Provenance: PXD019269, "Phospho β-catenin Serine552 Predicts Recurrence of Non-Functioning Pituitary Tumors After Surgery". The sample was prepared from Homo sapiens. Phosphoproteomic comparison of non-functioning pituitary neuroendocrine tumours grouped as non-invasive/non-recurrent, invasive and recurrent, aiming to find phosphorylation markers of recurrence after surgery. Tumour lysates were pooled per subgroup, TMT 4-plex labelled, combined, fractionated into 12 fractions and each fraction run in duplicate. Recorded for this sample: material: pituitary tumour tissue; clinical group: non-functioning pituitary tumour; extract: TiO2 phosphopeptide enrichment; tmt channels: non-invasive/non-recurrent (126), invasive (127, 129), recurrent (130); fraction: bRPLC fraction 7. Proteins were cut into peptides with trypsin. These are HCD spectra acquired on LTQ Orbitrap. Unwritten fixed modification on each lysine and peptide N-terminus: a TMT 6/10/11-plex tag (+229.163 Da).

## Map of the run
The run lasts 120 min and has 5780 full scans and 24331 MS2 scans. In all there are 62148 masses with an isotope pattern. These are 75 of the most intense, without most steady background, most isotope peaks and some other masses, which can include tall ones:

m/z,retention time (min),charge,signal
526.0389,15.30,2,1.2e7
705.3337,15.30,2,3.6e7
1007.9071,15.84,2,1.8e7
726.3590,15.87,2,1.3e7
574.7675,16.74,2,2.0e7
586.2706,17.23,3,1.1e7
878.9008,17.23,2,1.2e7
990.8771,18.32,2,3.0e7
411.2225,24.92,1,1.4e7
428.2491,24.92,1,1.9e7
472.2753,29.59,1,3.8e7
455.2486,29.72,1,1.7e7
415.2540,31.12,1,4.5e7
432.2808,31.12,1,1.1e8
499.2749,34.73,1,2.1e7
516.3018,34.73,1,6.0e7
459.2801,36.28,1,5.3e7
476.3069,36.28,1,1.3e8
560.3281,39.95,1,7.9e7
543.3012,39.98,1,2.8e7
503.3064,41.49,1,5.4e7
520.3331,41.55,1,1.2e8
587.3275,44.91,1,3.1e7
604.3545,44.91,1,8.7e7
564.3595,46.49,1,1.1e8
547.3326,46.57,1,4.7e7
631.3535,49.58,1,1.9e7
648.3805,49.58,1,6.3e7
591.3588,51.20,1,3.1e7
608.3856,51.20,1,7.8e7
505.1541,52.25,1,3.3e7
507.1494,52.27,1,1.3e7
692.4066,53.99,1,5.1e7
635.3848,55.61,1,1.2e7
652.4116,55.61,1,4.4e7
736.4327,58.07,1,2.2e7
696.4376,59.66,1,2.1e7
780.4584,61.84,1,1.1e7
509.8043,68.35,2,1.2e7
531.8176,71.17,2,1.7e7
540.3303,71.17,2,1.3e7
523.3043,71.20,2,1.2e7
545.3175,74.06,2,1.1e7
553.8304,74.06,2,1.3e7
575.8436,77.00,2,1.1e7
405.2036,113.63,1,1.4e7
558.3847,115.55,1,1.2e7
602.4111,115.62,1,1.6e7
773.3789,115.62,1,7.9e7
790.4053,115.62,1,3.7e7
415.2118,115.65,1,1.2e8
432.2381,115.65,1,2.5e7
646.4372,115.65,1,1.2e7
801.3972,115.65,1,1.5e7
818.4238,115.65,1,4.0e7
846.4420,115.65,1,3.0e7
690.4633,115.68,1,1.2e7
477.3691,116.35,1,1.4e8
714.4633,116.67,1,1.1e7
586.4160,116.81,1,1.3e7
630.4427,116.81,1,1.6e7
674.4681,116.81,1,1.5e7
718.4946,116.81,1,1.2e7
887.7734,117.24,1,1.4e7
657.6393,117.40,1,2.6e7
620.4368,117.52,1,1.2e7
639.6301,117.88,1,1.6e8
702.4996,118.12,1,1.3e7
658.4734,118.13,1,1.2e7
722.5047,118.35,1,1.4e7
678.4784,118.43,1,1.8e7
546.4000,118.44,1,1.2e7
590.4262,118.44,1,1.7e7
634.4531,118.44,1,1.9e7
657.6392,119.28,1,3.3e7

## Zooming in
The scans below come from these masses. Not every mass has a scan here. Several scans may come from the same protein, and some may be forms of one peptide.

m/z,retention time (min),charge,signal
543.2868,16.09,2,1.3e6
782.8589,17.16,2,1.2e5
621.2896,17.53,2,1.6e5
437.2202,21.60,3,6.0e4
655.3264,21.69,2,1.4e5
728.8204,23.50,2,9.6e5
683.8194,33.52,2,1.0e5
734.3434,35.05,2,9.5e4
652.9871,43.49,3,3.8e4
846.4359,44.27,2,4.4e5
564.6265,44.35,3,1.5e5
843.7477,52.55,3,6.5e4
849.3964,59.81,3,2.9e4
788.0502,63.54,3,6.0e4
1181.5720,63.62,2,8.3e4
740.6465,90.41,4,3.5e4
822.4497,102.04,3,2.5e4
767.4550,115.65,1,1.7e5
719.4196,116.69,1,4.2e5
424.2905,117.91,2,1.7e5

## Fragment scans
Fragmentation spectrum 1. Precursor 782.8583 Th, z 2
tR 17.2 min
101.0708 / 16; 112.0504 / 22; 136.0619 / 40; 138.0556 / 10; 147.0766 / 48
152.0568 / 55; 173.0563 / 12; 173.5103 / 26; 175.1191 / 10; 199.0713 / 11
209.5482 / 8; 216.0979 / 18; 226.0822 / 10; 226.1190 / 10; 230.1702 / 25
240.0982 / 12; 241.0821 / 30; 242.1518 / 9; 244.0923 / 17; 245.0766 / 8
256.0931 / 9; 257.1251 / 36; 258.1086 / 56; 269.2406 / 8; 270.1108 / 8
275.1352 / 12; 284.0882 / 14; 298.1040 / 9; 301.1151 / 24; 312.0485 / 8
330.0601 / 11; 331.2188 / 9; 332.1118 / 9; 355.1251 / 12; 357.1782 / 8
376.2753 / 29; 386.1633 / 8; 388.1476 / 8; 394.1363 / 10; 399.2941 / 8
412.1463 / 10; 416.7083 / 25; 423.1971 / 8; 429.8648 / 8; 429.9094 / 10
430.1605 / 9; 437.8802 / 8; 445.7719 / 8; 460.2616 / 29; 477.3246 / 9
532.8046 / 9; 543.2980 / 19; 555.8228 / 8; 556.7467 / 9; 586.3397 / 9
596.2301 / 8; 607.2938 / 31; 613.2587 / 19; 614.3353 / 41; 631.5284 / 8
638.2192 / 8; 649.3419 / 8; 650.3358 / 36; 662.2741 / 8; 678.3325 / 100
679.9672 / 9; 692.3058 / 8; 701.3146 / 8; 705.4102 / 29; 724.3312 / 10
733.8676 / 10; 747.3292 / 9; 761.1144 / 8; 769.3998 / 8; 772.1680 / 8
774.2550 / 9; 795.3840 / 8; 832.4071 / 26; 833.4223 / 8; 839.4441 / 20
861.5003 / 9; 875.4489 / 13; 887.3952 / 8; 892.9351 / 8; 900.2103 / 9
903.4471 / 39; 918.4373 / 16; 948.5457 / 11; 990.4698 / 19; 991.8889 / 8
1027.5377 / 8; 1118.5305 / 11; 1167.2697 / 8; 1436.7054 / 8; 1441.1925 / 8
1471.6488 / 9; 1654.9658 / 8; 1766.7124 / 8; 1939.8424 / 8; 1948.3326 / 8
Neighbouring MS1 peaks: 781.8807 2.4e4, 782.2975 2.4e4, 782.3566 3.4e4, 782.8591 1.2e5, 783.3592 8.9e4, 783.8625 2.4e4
Ions assigned:
| m/z | ion |
|---|---|
| 101.0708 | imm. Q |
| 147.0766 | y1 |
| 216.0979 | internal-GAS |
| 226.1190 | internal-APG |
| 230.1702 | tag ion |
| 257.1251 | y2-18 |
| 258.1086 | y2-17 |
| 275.1352 | y2 |
| 301.1151 | internal-QGD |
| 331.2188 | b1 |
| 388.1476 | internal-SQGD |
| 430.1605 | y4-17 |
| 460.2616 | b2 |
| 543.2980 | b3-64 |
| 607.2938 | b3 |
| 614.3353 | b4-64 |
| 650.3358 | a4 |
| 662.2741 | y6 |
| 678.3325 | b4 |
| 832.4071 | b6 |
| 839.4441 | b7-64 |
| 875.4489 | a7 |
| 887.3952 | y9 |
| 903.4471 | b7 |
| 990.4698 | b8 |
| 1118.5305 | b9 |
Potential peptides: {"TEM[+15.9949]APGASQGDQQ": "99%"}
Source protein: CKLF-like MARVEL transmembrane domain-containing protein 5 (CMTM5, Q96DZ9)

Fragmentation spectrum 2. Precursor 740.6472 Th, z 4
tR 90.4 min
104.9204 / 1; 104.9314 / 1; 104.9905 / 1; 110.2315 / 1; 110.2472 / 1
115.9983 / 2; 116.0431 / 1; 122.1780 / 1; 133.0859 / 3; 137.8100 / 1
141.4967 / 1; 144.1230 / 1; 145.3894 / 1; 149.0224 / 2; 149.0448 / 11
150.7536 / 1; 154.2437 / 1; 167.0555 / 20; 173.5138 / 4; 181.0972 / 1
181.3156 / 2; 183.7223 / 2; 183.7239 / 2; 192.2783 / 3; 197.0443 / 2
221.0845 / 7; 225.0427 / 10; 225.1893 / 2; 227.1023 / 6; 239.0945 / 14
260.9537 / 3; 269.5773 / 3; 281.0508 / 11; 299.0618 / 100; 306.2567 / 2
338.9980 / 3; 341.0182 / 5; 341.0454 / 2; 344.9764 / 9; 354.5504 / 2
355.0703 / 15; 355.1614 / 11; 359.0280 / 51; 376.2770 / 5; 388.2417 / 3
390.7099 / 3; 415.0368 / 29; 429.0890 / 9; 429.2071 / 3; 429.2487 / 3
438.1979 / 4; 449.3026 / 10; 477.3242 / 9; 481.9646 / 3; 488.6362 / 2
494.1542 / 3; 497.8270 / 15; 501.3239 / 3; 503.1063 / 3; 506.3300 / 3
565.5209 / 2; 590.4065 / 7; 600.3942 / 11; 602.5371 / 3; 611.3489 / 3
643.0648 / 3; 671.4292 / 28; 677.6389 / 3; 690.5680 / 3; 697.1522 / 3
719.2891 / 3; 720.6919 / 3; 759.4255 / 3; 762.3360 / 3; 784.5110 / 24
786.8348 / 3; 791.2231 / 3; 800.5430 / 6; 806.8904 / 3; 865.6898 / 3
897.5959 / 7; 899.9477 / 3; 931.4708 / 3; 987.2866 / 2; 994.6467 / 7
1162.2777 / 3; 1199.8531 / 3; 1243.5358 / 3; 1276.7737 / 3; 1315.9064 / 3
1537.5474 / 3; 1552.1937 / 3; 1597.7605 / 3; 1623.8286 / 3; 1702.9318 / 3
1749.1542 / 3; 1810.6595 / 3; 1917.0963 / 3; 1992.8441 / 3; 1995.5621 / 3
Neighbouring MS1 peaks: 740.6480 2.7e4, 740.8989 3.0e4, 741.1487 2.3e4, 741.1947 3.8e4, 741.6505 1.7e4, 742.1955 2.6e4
Ions assigned:
| m/z | ion |
|---|---|
| 355.1614 | internal-PEQ |
| 376.2770 | y1 |
| 388.2417 | b2 |
| 449.3026 | y6^2+ |
| 477.3242 | y2 |
| 497.8270 | y7^2+ |
| 501.3239 | b3 |
| 590.4065 | y3 |
| 600.3942 | b4 |
| 671.4292 | b5 |
| 784.5110 | b6 |
| 800.5430 | y5 |
| 897.5959 | y6 |
| 994.6467 | y7 |
Potential peptides: {"ASLVALPEQTASEEET[+79.9663]PPPLLTK": "45%", "ASLVALPEQTAS[+79.9663]EEETPPPLLTK": "25%", "ASLVALPEQT[+79.9663]ASEEETPPPLLTK": "25%"}
Source protein: Apoptotic chromatin condensation inducer in the nucleus (ACIN1, Q9UKV3)

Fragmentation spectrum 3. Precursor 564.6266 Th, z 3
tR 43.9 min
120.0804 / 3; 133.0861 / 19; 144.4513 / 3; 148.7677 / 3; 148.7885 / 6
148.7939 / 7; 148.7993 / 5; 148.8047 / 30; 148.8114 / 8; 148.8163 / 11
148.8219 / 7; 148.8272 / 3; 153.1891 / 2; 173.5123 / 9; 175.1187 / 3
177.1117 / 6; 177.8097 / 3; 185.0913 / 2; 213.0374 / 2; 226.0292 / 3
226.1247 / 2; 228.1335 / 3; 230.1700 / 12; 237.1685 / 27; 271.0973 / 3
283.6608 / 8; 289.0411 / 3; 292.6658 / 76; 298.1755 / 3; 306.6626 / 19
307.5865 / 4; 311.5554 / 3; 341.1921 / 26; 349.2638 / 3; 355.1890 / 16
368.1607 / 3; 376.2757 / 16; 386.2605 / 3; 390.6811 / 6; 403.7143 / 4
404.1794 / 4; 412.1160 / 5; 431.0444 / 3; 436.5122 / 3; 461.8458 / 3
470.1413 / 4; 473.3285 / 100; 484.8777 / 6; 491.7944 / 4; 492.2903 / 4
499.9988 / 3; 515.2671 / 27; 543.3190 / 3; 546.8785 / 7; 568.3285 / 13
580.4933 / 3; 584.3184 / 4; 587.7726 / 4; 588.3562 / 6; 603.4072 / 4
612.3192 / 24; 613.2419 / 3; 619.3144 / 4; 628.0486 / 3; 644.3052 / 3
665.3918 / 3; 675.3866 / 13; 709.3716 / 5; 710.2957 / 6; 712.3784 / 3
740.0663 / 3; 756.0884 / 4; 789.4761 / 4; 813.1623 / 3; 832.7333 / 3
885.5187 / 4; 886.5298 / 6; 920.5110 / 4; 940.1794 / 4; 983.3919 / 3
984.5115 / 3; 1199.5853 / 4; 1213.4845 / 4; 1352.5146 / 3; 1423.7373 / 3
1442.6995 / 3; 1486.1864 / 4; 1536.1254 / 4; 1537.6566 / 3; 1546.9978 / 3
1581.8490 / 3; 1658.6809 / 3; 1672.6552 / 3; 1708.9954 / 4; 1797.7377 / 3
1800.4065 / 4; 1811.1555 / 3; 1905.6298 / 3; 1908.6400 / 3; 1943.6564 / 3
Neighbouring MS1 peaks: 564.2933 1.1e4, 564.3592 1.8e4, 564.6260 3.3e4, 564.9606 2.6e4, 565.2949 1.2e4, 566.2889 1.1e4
Ions assigned:
| m/z | ion |
|---|---|
| 230.1700 | tag ion |
| 237.1685 | y2^2+ |
| 298.1755 | internal-PLS |
| 376.2757 | y1 |
| 473.3285 | y2 |
| 491.7944 | y7^2+ |
| 515.2671 | b3-98 |
| 588.3562 | y3 |
| 612.3192 | b4-98 |
| 613.2419 | b3 |
| 675.3866 | y4 |
| 709.3716 | b5-98 |
| 710.2957 | b4 |
| 885.5187 | y6 |
Potential peptides: {"SES[+79.9663]PPPLSDPK": "90%", "S[+79.9663]ESPPPLSDPK": "10%"}
Source protein: Bromodomain-containing protein 3 (BRD3, Q15059)

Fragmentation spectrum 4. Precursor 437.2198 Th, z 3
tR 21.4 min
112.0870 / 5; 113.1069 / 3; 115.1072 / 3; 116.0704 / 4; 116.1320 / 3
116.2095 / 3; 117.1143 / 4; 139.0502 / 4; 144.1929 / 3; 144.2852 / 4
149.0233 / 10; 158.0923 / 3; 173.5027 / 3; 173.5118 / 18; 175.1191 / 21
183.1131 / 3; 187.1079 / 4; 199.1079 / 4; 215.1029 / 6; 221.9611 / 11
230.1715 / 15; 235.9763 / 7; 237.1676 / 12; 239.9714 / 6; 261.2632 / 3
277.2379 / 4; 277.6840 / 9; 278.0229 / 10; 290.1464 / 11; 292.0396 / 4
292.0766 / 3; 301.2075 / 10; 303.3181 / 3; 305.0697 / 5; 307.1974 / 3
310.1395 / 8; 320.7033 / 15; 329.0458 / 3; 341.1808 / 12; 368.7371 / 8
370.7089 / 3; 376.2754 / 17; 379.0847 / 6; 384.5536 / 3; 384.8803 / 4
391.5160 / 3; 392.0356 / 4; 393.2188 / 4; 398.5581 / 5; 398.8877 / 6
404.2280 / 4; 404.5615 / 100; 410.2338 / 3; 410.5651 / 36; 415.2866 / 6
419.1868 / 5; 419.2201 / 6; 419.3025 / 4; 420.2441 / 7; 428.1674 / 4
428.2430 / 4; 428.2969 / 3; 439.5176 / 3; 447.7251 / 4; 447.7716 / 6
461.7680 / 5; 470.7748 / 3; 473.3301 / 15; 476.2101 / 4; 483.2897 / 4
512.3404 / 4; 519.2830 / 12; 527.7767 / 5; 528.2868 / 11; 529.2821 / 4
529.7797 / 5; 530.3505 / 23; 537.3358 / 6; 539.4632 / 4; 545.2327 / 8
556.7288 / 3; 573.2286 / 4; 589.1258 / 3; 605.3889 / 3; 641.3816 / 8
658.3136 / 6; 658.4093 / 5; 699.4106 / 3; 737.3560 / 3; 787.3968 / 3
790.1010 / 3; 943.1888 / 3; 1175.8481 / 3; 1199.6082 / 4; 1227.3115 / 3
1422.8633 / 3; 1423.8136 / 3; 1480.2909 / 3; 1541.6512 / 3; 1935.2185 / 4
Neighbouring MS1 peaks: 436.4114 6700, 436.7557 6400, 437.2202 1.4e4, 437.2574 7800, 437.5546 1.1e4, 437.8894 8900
Ions assigned:
| m/z | ion |
|---|---|
| 112.0870 | imm. R-17 |
| 158.0923 | y1-17 |
| 175.1191 | y1 |
| 230.1715 | tag ion |
| 277.6840 | b3^2+ |
| 290.1464 | y2 |
| 301.2075 | b1 |
| 368.7371 | b5-98^2+ |
| 404.5615 | precursor-98^3+ |
| 419.1868 | y3 |
| 461.7680 | b7-98^2+ |
| 476.2101 | y4 |
| 519.2830 | b8-98^2+ |
| 537.3358 | b3-17 |
| 545.2327 | y5-98 |
| 658.3136 | y6-98 |
Potential peptides: {"APRIS[+79.9663]GEDR": "99%"}
Source protein: GA-binding protein alpha chain (GABPA, Q06546)

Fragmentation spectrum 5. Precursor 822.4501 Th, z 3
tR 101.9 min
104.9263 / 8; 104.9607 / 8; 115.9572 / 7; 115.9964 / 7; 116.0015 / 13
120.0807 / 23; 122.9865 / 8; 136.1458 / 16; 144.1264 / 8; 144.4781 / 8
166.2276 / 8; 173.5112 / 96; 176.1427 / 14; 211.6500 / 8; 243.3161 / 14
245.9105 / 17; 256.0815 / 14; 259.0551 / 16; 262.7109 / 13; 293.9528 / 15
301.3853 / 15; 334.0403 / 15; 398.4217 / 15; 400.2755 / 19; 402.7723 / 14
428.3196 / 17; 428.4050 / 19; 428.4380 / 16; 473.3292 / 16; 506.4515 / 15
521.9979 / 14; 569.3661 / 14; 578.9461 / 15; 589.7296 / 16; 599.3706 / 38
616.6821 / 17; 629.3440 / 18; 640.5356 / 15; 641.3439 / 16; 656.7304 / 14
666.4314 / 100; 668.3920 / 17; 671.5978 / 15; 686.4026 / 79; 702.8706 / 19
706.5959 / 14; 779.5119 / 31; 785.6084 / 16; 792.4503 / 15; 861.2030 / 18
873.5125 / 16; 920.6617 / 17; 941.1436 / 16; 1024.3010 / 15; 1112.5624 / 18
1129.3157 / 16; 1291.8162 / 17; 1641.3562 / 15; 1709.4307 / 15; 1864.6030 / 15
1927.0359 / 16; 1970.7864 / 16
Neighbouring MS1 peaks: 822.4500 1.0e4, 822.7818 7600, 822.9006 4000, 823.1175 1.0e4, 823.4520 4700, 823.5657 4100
Ions assigned:
| m/z | ion |
|---|---|
| 400.2755 | b2 |
| 599.3706 | b4 |
| 666.4314 | y6 |
| 668.3920 | b5-18 |
| 686.4026 | b5 |
| 779.5119 | y7 |
Potential peptides: {"VAAQSPPS[+79.9663]PASAEALLPALPLR": "75%", "VAAQSPPSPAS[+79.9663]AEALLPALPLR": "15%"}
Source protein: Centrosomal protein of 170 kDa protein B (CEP170B, Q9Y4F5)

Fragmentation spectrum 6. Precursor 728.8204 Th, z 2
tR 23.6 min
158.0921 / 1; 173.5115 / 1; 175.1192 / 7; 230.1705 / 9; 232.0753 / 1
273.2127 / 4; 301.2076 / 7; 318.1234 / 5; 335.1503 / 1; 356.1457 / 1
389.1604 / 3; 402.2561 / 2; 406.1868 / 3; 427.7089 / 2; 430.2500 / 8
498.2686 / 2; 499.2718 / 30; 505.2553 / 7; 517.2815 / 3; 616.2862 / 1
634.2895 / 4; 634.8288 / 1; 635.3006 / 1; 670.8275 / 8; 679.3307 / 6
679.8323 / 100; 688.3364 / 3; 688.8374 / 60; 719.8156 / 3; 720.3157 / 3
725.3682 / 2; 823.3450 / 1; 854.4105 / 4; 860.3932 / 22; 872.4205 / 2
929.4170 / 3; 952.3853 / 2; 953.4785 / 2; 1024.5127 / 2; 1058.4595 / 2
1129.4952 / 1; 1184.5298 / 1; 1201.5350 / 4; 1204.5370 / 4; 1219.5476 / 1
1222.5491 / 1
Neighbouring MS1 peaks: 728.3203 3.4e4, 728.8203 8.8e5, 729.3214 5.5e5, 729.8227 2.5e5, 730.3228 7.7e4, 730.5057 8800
Ions assigned:
| m/z | ion |
|---|---|
| 230.1705 | tag ion |
| 273.2127 | a1 |
| 301.2076 | b1 |
| 389.1604 | y4-17 |
| 402.2561 | a2 |
| 406.1868 | y4 |
| 430.2500 | b2 |
| 499.2718 | b3-18 |
| 517.2815 | b3 |
| 719.8156 | precursor-18^2+ |
| 720.3157 | precursor-17^2+ |
Potential peptides: {"AESEEM[+15.9949]ETSQA": "25%"}
Source protein: Heat shock 70 kDa protein 4 (HSPA4, P34932), if the peptide is right

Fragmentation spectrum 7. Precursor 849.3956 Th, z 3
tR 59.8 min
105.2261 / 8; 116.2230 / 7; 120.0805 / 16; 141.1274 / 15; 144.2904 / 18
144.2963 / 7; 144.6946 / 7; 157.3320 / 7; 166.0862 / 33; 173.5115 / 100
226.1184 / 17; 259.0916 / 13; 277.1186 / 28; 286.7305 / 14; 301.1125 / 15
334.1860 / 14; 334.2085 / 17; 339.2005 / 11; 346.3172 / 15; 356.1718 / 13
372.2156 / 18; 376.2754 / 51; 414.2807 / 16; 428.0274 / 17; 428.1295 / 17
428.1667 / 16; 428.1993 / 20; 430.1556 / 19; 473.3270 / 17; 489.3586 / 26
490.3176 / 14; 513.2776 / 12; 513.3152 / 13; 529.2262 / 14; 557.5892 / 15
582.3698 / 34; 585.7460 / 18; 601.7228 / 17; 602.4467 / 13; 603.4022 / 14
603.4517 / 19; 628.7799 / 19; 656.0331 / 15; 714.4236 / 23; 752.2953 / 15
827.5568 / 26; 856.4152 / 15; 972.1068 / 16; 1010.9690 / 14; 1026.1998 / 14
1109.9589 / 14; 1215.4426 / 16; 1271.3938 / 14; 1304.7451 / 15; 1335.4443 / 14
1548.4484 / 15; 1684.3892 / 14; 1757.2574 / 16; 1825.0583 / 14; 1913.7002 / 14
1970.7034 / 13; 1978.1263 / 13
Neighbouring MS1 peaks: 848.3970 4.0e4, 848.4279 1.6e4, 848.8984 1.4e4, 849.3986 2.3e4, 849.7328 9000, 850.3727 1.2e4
Ions assigned:
| m/z | ion |
|---|---|
| 376.2754 | y1 |
| 414.2807 | y5^2+ |
| 489.3586 | y2 |
| 582.3698 | y9^2+ |
| 602.4467 | y3 |
| 827.5568 | y5 |
Potential peptides: {"ESES[+79.9663]ESDET[+79.9663]PPAAPQLIK": "20%", "ES[+79.9663]ESESDET[+79.9663]PPAAPQLIK": "15%", "ESESES[+79.9663]DET[+79.9663]PPAAPQLIK": "15%", "ES[+79.9663]ES[+79.9663]ESDETPPAAPQLIK": "15%"}
Source protein: H/ACA ribonucleoprotein complex subunit DKC1 (DKC1, O60832), if the peptide is right

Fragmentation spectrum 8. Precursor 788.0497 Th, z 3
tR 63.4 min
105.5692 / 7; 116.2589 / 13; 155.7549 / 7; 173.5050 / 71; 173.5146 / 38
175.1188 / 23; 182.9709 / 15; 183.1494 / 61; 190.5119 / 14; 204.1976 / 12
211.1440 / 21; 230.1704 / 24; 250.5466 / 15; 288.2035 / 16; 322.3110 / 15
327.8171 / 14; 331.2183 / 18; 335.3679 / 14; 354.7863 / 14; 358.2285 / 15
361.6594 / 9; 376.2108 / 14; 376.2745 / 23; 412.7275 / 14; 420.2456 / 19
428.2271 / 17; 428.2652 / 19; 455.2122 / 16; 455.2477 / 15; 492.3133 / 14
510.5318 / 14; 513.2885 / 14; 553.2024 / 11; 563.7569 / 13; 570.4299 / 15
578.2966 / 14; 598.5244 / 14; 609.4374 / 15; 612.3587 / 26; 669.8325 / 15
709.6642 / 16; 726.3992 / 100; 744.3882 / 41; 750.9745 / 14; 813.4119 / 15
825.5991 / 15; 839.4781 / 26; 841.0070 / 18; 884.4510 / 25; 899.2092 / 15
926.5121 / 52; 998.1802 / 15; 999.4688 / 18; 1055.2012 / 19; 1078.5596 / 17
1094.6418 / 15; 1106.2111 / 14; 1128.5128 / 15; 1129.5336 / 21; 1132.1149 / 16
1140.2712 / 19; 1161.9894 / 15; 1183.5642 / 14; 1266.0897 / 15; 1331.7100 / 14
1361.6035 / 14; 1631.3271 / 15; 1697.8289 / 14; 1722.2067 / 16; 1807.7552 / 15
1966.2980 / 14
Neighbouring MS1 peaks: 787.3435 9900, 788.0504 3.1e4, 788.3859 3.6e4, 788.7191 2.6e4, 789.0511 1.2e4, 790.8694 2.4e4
Ions assigned:
| m/z | ion |
|---|---|
| 175.1188 | y1 |
| 230.1704 | tag ion |
| 288.2035 | y2 |
| 331.2183 | b1 |
| 428.2652 | b2 |
| 455.2122 | internal-PIED |
| 612.3587 | b4 |
| 669.8325 | y12-98^2+ |
| 726.3992 | b5 |
| 744.3882 | y6 |
| 813.4119 | y7-98 |
| 839.4781 | b6 |
| 884.4510 | y8-98 |
| 926.5121 | b7 |
| 999.4688 | y9-98 |
| 1128.5128 | y10-98 |
Potential peptides: {"TPPSNLSPIEDAS[+79.9663]PTEELR": "99%"}
Source protein: Protein bassoon (BSN, Q9UPA5) (or a close relative)

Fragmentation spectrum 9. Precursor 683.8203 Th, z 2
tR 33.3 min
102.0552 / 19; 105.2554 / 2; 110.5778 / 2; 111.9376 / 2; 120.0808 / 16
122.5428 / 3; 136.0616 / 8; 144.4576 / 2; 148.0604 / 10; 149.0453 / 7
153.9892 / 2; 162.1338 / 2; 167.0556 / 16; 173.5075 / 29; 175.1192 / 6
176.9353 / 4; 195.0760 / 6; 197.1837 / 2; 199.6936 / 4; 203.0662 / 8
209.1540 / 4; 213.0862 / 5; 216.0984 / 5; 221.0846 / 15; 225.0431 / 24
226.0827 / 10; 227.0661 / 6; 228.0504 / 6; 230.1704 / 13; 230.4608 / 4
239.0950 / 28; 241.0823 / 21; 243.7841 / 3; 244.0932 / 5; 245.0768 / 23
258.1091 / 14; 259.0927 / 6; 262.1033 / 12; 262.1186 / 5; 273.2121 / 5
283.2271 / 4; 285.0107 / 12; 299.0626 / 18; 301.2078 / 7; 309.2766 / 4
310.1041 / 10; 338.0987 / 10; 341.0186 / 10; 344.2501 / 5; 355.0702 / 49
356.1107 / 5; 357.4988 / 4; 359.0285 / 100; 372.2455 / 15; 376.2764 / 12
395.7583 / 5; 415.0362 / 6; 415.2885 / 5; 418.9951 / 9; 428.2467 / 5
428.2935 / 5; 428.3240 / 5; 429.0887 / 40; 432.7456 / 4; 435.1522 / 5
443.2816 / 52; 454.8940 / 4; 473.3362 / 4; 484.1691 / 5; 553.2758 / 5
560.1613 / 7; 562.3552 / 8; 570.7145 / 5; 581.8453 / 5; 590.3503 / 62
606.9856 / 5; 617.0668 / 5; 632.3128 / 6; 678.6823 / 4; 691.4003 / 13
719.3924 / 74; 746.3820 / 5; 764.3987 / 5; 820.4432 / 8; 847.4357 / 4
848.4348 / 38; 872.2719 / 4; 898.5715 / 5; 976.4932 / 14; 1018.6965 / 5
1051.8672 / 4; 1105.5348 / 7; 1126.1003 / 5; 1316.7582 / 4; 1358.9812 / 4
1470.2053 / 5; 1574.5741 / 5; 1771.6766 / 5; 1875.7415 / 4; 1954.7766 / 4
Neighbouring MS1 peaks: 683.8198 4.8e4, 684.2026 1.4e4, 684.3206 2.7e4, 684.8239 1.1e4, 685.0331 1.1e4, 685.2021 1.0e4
Ions assigned:
| m/z | ion |
|---|---|
| 102.0552 | imm. E |
| 120.0808 | imm. F |
| 148.0604 | y1 |
| 230.1704 | tag ion |
| 244.0932 | y2-18 |
| 245.0768 | y2-17 |
| 262.1033 | y2 |
| 273.2121 | a1 |
| 301.2078 | b1 |
| 344.2501 | a2 |
| 372.2455 | b2 |
| 415.2885 | a3 |
| 443.2816 | b3 |
| 562.3552 | a4 |
| 590.3503 | b4 |
| 691.4003 | a5 |
| 719.3924 | b5 |
| 820.4432 | a6 |
| 848.4348 | b6 |
| 976.4932 | b7 |
| 1105.5348 | b8 |
Potential peptides: {"AAAFEEQENE": "99%"}
Source protein: Talin-1 (TLN1, Q9Y490)

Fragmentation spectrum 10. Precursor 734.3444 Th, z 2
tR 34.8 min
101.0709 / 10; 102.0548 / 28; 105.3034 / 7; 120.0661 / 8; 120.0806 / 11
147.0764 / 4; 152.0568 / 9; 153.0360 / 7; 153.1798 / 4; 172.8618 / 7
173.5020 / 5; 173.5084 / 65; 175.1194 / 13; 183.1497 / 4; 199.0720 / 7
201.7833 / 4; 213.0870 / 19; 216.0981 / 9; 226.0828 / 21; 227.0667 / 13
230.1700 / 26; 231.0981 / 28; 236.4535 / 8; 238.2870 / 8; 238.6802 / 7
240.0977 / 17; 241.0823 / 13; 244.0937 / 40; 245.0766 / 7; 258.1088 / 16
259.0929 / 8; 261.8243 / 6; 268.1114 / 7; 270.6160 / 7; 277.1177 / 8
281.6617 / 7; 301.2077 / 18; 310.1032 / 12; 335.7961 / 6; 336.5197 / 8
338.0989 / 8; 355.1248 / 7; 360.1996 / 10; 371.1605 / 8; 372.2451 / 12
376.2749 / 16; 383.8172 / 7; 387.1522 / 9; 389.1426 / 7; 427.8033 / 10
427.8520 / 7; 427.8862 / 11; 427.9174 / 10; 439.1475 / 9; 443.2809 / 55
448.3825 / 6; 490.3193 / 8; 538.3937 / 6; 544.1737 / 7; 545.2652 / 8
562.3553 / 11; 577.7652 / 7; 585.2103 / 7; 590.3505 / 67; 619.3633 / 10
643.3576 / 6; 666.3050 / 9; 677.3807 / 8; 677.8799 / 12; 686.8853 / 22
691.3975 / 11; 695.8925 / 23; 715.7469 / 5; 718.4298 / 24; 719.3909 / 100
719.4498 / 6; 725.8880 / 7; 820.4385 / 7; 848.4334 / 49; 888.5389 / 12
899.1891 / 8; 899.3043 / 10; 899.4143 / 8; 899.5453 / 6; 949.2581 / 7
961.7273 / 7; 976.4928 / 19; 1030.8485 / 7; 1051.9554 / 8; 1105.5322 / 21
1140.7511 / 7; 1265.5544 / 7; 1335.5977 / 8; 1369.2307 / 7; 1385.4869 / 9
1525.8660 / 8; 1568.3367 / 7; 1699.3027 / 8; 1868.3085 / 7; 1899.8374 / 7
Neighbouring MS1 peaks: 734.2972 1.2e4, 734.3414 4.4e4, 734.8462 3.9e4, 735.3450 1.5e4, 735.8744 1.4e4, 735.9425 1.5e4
Against scan 9, this peptide measures about 101.05 Da heavier. Recurring here: scan 9's b1, b2, b3, b4, b5, b6, b7 and b8.
Ions assigned:
| m/z | ion |
|---|---|
| 101.0709 | imm. Q |
| 102.0548 | y1-18 |
| 120.0661 | y1 |
| 120.0806 | imm. F |
| 230.1700 | tag ion |
| 231.0981 | y2-18 |
| 301.2077 | b1 |
| 372.2451 | b2 |
| 387.1522 | internal-EEQ |
| 443.2809 | b3 |
| 562.3553 | a4 |
| 590.3505 | b4 |
| 691.3975 | a5 |
| 719.3909 | b5 |
| 820.4385 | a6 |
| 848.4334 | b6 |
| 976.4928 | b7 |
| 1105.5322 | b8 |
Potential peptides: {"AAAFEEQENET": "99%"}
Source protein: Talin-1 (TLN1, Q9Y490)

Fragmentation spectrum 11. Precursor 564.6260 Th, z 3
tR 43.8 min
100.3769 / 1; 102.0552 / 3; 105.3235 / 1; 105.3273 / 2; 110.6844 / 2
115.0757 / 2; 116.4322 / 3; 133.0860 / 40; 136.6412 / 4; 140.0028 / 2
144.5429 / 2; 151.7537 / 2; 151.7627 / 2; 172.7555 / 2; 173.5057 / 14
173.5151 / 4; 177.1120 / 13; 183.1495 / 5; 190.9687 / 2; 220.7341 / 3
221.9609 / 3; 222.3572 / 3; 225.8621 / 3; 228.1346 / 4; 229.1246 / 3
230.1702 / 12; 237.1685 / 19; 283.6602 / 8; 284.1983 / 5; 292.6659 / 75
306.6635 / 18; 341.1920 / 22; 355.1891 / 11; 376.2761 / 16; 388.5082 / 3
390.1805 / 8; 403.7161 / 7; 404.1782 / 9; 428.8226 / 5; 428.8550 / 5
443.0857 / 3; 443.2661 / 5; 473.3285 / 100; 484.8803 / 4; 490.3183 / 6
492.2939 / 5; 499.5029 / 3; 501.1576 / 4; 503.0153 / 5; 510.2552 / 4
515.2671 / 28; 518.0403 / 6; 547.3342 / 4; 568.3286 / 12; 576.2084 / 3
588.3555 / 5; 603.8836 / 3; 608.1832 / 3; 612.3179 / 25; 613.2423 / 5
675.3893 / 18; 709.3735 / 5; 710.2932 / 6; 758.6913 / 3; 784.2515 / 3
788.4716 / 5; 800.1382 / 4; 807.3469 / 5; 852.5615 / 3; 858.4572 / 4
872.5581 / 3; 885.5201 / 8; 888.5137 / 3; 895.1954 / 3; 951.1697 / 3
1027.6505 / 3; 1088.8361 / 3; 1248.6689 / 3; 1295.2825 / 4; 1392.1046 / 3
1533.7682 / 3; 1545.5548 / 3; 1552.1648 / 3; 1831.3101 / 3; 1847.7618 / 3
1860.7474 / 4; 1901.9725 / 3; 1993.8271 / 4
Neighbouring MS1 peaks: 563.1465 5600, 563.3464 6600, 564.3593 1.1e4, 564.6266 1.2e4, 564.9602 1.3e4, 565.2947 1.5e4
The same precursor as scan 3 and at about the same time. The peaks in common include that scan's b3, b4, y1, y2, y2^2+, y3, y4 and y6.
Ions assigned:
| m/z | ion |
|---|---|
| 102.0552 | imm. E |
| 230.1702 | tag ion |
| 237.1685 | y2^2+ |
| 376.2761 | y1 |
| 443.2661 | y6^2+ |
| 473.3285 | y2 |
| 510.2552 | internal-PPLSD |
| 515.2671 | b3-98 |
| 588.3555 | y3 |
| 612.3179 | b4-98 |
| 613.2423 | b3 |
| 675.3893 | y4 |
| 709.3735 | b5-98 |
| 710.2932 | b4 |
| 788.4716 | y5 |
| 807.3469 | b5 |
| 885.5201 | y6 |
Potential peptides: {"SES[+79.9663]PPPLSDPK": "90%", "S[+79.9663]ESPPPLSDPK": "10%"}
Source protein: Bromodomain-containing protein 3 (BRD3, Q15059)

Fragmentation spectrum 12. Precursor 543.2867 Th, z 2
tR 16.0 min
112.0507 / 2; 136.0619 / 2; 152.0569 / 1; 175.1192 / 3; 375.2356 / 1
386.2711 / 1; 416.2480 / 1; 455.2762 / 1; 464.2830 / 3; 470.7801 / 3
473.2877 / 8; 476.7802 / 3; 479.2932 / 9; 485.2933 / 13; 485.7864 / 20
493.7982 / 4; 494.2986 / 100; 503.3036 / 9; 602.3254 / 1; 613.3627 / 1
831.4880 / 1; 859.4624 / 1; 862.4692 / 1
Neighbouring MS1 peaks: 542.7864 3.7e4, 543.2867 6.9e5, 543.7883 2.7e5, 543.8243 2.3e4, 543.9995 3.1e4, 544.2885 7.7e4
Ions assigned:
| m/z | ion |
|---|---|
| 175.1192 | y1 |
| 375.2356 | y3 |
| 386.2711 | b1 |
| 494.2986 | precursor-98^2+ |
| 602.3254 | y6-98 |
| 613.3627 | b4-98 |
Potential peptides: {"RASS[+79.9663]LSR": "60%", "RAS[+79.9663]SLSR": "30%"}
Source protein: Choline/ethanolamine kinase (CHKB, Q9Y259) (or a close relative)

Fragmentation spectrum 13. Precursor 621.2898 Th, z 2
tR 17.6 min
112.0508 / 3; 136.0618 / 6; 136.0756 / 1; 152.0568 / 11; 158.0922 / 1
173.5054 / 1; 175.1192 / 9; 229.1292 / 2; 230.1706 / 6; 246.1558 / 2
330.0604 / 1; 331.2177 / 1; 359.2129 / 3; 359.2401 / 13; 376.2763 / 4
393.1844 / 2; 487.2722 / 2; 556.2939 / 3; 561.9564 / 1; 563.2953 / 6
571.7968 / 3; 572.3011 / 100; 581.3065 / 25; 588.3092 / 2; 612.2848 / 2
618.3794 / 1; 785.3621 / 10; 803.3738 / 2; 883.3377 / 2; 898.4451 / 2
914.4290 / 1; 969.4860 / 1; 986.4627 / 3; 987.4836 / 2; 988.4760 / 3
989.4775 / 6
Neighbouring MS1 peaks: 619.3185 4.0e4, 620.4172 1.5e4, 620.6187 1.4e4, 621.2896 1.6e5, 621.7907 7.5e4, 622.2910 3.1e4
Ions assigned:
| m/z | ion |
|---|---|
| 158.0922 | y1-17 |
| 175.1192 | y1 |
| 229.1292 | y2-17 |
| 230.1706 | tag ion |
| 246.1558 | y2 |
| 331.2177 | a1 |
| 359.2129 | b1 |
| 359.2401 | y3 |
| 487.2722 | b2 |
| 556.2939 | b3-98 |
| 572.3011 | precursor-98^2+ |
| 588.3092 | y5 |
| 612.2848 | precursor-18^2+ |
| 785.3621 | b5-98 |
| 883.3377 | b5 |
| 898.4451 | b6-98 |
| 969.4860 | b7-98 |
Potential peptides: {"EQS[+79.9663]NDIAR": "99%"}
Source protein: Chromobox protein homolog 5 (CBX5, P45973)

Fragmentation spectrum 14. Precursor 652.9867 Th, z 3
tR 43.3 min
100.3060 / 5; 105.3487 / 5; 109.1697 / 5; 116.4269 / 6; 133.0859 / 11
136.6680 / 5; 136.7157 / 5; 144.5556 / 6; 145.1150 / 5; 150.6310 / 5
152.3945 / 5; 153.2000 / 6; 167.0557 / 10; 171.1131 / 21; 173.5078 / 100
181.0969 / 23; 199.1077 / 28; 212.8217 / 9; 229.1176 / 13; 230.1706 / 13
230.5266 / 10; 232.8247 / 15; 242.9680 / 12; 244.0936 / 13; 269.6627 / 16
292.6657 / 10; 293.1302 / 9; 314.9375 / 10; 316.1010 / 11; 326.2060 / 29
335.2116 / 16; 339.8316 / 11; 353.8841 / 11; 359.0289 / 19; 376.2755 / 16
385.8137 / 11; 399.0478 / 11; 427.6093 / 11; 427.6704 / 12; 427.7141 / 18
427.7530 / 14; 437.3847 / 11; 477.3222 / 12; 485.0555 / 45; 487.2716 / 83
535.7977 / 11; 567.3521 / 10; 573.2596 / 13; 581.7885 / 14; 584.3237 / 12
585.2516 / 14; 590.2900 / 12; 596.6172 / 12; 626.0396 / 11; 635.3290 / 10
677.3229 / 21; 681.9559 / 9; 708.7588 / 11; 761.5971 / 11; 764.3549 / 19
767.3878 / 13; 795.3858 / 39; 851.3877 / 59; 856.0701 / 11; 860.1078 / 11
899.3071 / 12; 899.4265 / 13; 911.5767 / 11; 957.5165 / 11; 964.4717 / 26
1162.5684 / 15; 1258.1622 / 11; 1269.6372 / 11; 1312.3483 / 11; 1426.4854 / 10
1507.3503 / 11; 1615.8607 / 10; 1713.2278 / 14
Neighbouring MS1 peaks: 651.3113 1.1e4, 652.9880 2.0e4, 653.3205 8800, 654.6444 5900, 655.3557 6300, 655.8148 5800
Ions assigned:
| m/z | ion |
|---|---|
| 230.1706 | tag ion |
| 487.2716 | b3-98 |
| 573.2596 | y5-17 |
| 581.7885 | y11^2+ |
| 584.3237 | b4-98 |
| 585.2516 | b3 |
| 590.2900 | y5 |
| 677.3229 | y6 |
| 764.3549 | y7 |
| 767.3878 | a5 |
| 795.3858 | b5 |
| 851.3877 | y8 |
| 964.4717 | y9 |
| 1162.5684 | y11 |
Potential peptides: {"SS[+79.9663]TPLPTISSSAENTR": "35%", "S[+79.9663]STPLPTISSSAENTR": "35%", "SST[+79.9663]PLPTISSSAENTR": "25%"}
Source protein: Lamina-associated polypeptide 2, isoform alpha (TMPO, P42166)

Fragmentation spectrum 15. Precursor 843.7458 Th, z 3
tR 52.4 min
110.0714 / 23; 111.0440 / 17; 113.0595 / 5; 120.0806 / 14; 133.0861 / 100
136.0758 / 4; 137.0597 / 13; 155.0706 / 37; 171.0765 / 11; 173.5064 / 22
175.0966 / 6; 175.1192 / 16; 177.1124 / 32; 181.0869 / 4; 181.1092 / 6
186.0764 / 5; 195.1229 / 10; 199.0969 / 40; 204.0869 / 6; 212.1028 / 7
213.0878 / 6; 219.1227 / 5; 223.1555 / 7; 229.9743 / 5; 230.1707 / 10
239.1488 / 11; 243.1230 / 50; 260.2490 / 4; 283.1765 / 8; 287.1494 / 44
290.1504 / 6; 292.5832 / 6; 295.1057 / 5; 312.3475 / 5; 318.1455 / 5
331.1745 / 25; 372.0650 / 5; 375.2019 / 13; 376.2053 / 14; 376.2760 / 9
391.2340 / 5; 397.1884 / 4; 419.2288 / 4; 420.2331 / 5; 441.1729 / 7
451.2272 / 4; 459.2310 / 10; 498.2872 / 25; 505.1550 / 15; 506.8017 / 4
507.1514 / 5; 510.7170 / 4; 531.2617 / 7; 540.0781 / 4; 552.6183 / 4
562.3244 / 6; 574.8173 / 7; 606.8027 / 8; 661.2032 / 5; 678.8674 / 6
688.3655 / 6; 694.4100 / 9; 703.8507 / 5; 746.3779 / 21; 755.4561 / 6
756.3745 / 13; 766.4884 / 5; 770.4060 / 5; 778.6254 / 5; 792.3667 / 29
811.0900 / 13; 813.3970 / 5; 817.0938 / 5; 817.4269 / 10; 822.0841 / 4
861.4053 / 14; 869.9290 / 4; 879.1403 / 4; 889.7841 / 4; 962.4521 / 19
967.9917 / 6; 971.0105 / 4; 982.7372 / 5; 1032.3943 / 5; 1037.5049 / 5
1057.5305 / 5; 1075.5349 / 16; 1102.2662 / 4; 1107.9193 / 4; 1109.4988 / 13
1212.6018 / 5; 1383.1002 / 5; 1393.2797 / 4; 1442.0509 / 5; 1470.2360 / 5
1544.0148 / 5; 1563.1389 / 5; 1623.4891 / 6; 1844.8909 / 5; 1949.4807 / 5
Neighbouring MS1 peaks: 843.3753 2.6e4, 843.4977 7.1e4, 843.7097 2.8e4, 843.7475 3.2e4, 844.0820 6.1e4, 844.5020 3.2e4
Ions assigned:
| m/z | ion |
|---|---|
| 110.0714 | imm. H |
| 175.1192 | y1 |
| 230.1707 | tag ion |
| 290.1504 | y2 |
| 498.2872 | b3-98 |
| 606.8027 | y11^2+ |
| 678.8674 | b12-98^2+ |
| 694.4100 | b5-98 |
| 746.3779 | y7 |
| 811.0900 | precursor-98^3+ |
| 861.4053 | y8 |
| 962.4521 | y9 |
| 1057.5305 | y10-18 |
| 1075.5349 | y10 |
| 1212.6018 | y11 |
Potential peptides: {"AQS[+79.9663]PVSGPNVAHLTDGATLNDR": "90%"}
Source protein: Intermembrane lipid transfer protein VPS13D (VPS13D, Q5THJ4)

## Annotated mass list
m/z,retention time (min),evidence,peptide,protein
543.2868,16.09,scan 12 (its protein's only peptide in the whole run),RASS[+79.9663]LSR (site uncertain),CHKB (or a close relative) (rests on one peptide)
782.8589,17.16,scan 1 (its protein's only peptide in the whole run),TEM[+15.9949]APGASQGDQQ,CMTM5 (rests on one peptide)
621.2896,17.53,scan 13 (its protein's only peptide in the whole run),EQS[+79.9663]NDIAR,CBX5 (rests on one peptide)
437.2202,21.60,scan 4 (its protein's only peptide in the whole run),APRIS[+79.9663]GEDR,GABPA (rests on one peptide)
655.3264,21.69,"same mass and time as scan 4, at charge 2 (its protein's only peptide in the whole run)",APRIS[+79.9663]GEDR,GABPA (rests on one peptide)
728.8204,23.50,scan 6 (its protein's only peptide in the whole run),AESEEM[+15.9949]ETSQA (only a guess),"HSPA4, if the peptide is right (rests on one peptide)"
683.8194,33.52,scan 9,AAAFEEQENE,TLN1
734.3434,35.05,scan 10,AAAFEEQENET,TLN1
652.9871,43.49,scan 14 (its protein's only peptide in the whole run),SS[+79.9663]TPLPTISSSAENTR (site uncertain),TMPO (rests on one peptide)
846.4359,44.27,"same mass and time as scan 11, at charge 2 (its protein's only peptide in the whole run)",SES[+79.9663]PPPLSDPK (site uncertain),BRD3 (rests on one peptide)
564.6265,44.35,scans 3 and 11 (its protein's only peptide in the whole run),SES[+79.9663]PPPLSDPK (site uncertain),BRD3 (rests on one peptide)
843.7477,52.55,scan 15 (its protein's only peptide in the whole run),AQS[+79.9663]PVSGPNVAHLTDGATLNDR,VPS13D (rests on one peptide)
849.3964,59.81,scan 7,ESES[+79.9663]ESDET[+79.9663]PPAAPQLIK (only a guess),"DKC1, if the peptide is right"
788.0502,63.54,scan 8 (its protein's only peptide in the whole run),TPPSNLSPIEDAS[+79.9663]PTEELR,BSN (or a close relative) (rests on one peptide)
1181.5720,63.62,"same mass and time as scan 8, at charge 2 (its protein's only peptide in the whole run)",TPPSNLSPIEDAS[+79.9663]PTEELR,BSN (or a close relative) (rests on one peptide)
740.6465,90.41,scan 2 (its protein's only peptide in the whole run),ASLVALPEQTASEEET[+79.9663]PPPLLTK (site uncertain),ACIN1 (rests on one peptide)
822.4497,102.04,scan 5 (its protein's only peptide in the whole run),VAAQSPPS[+79.9663]PASAEALLPALPLR (site uncertain),CEP170B (rests on one peptide)
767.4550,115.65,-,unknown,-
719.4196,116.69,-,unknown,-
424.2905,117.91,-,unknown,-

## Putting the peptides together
- Scans 9 and 10: 2 peptides of Talin-1 (TLN1, Q9Y490). These scans cover residues 2477-2487 of its 2541 residues.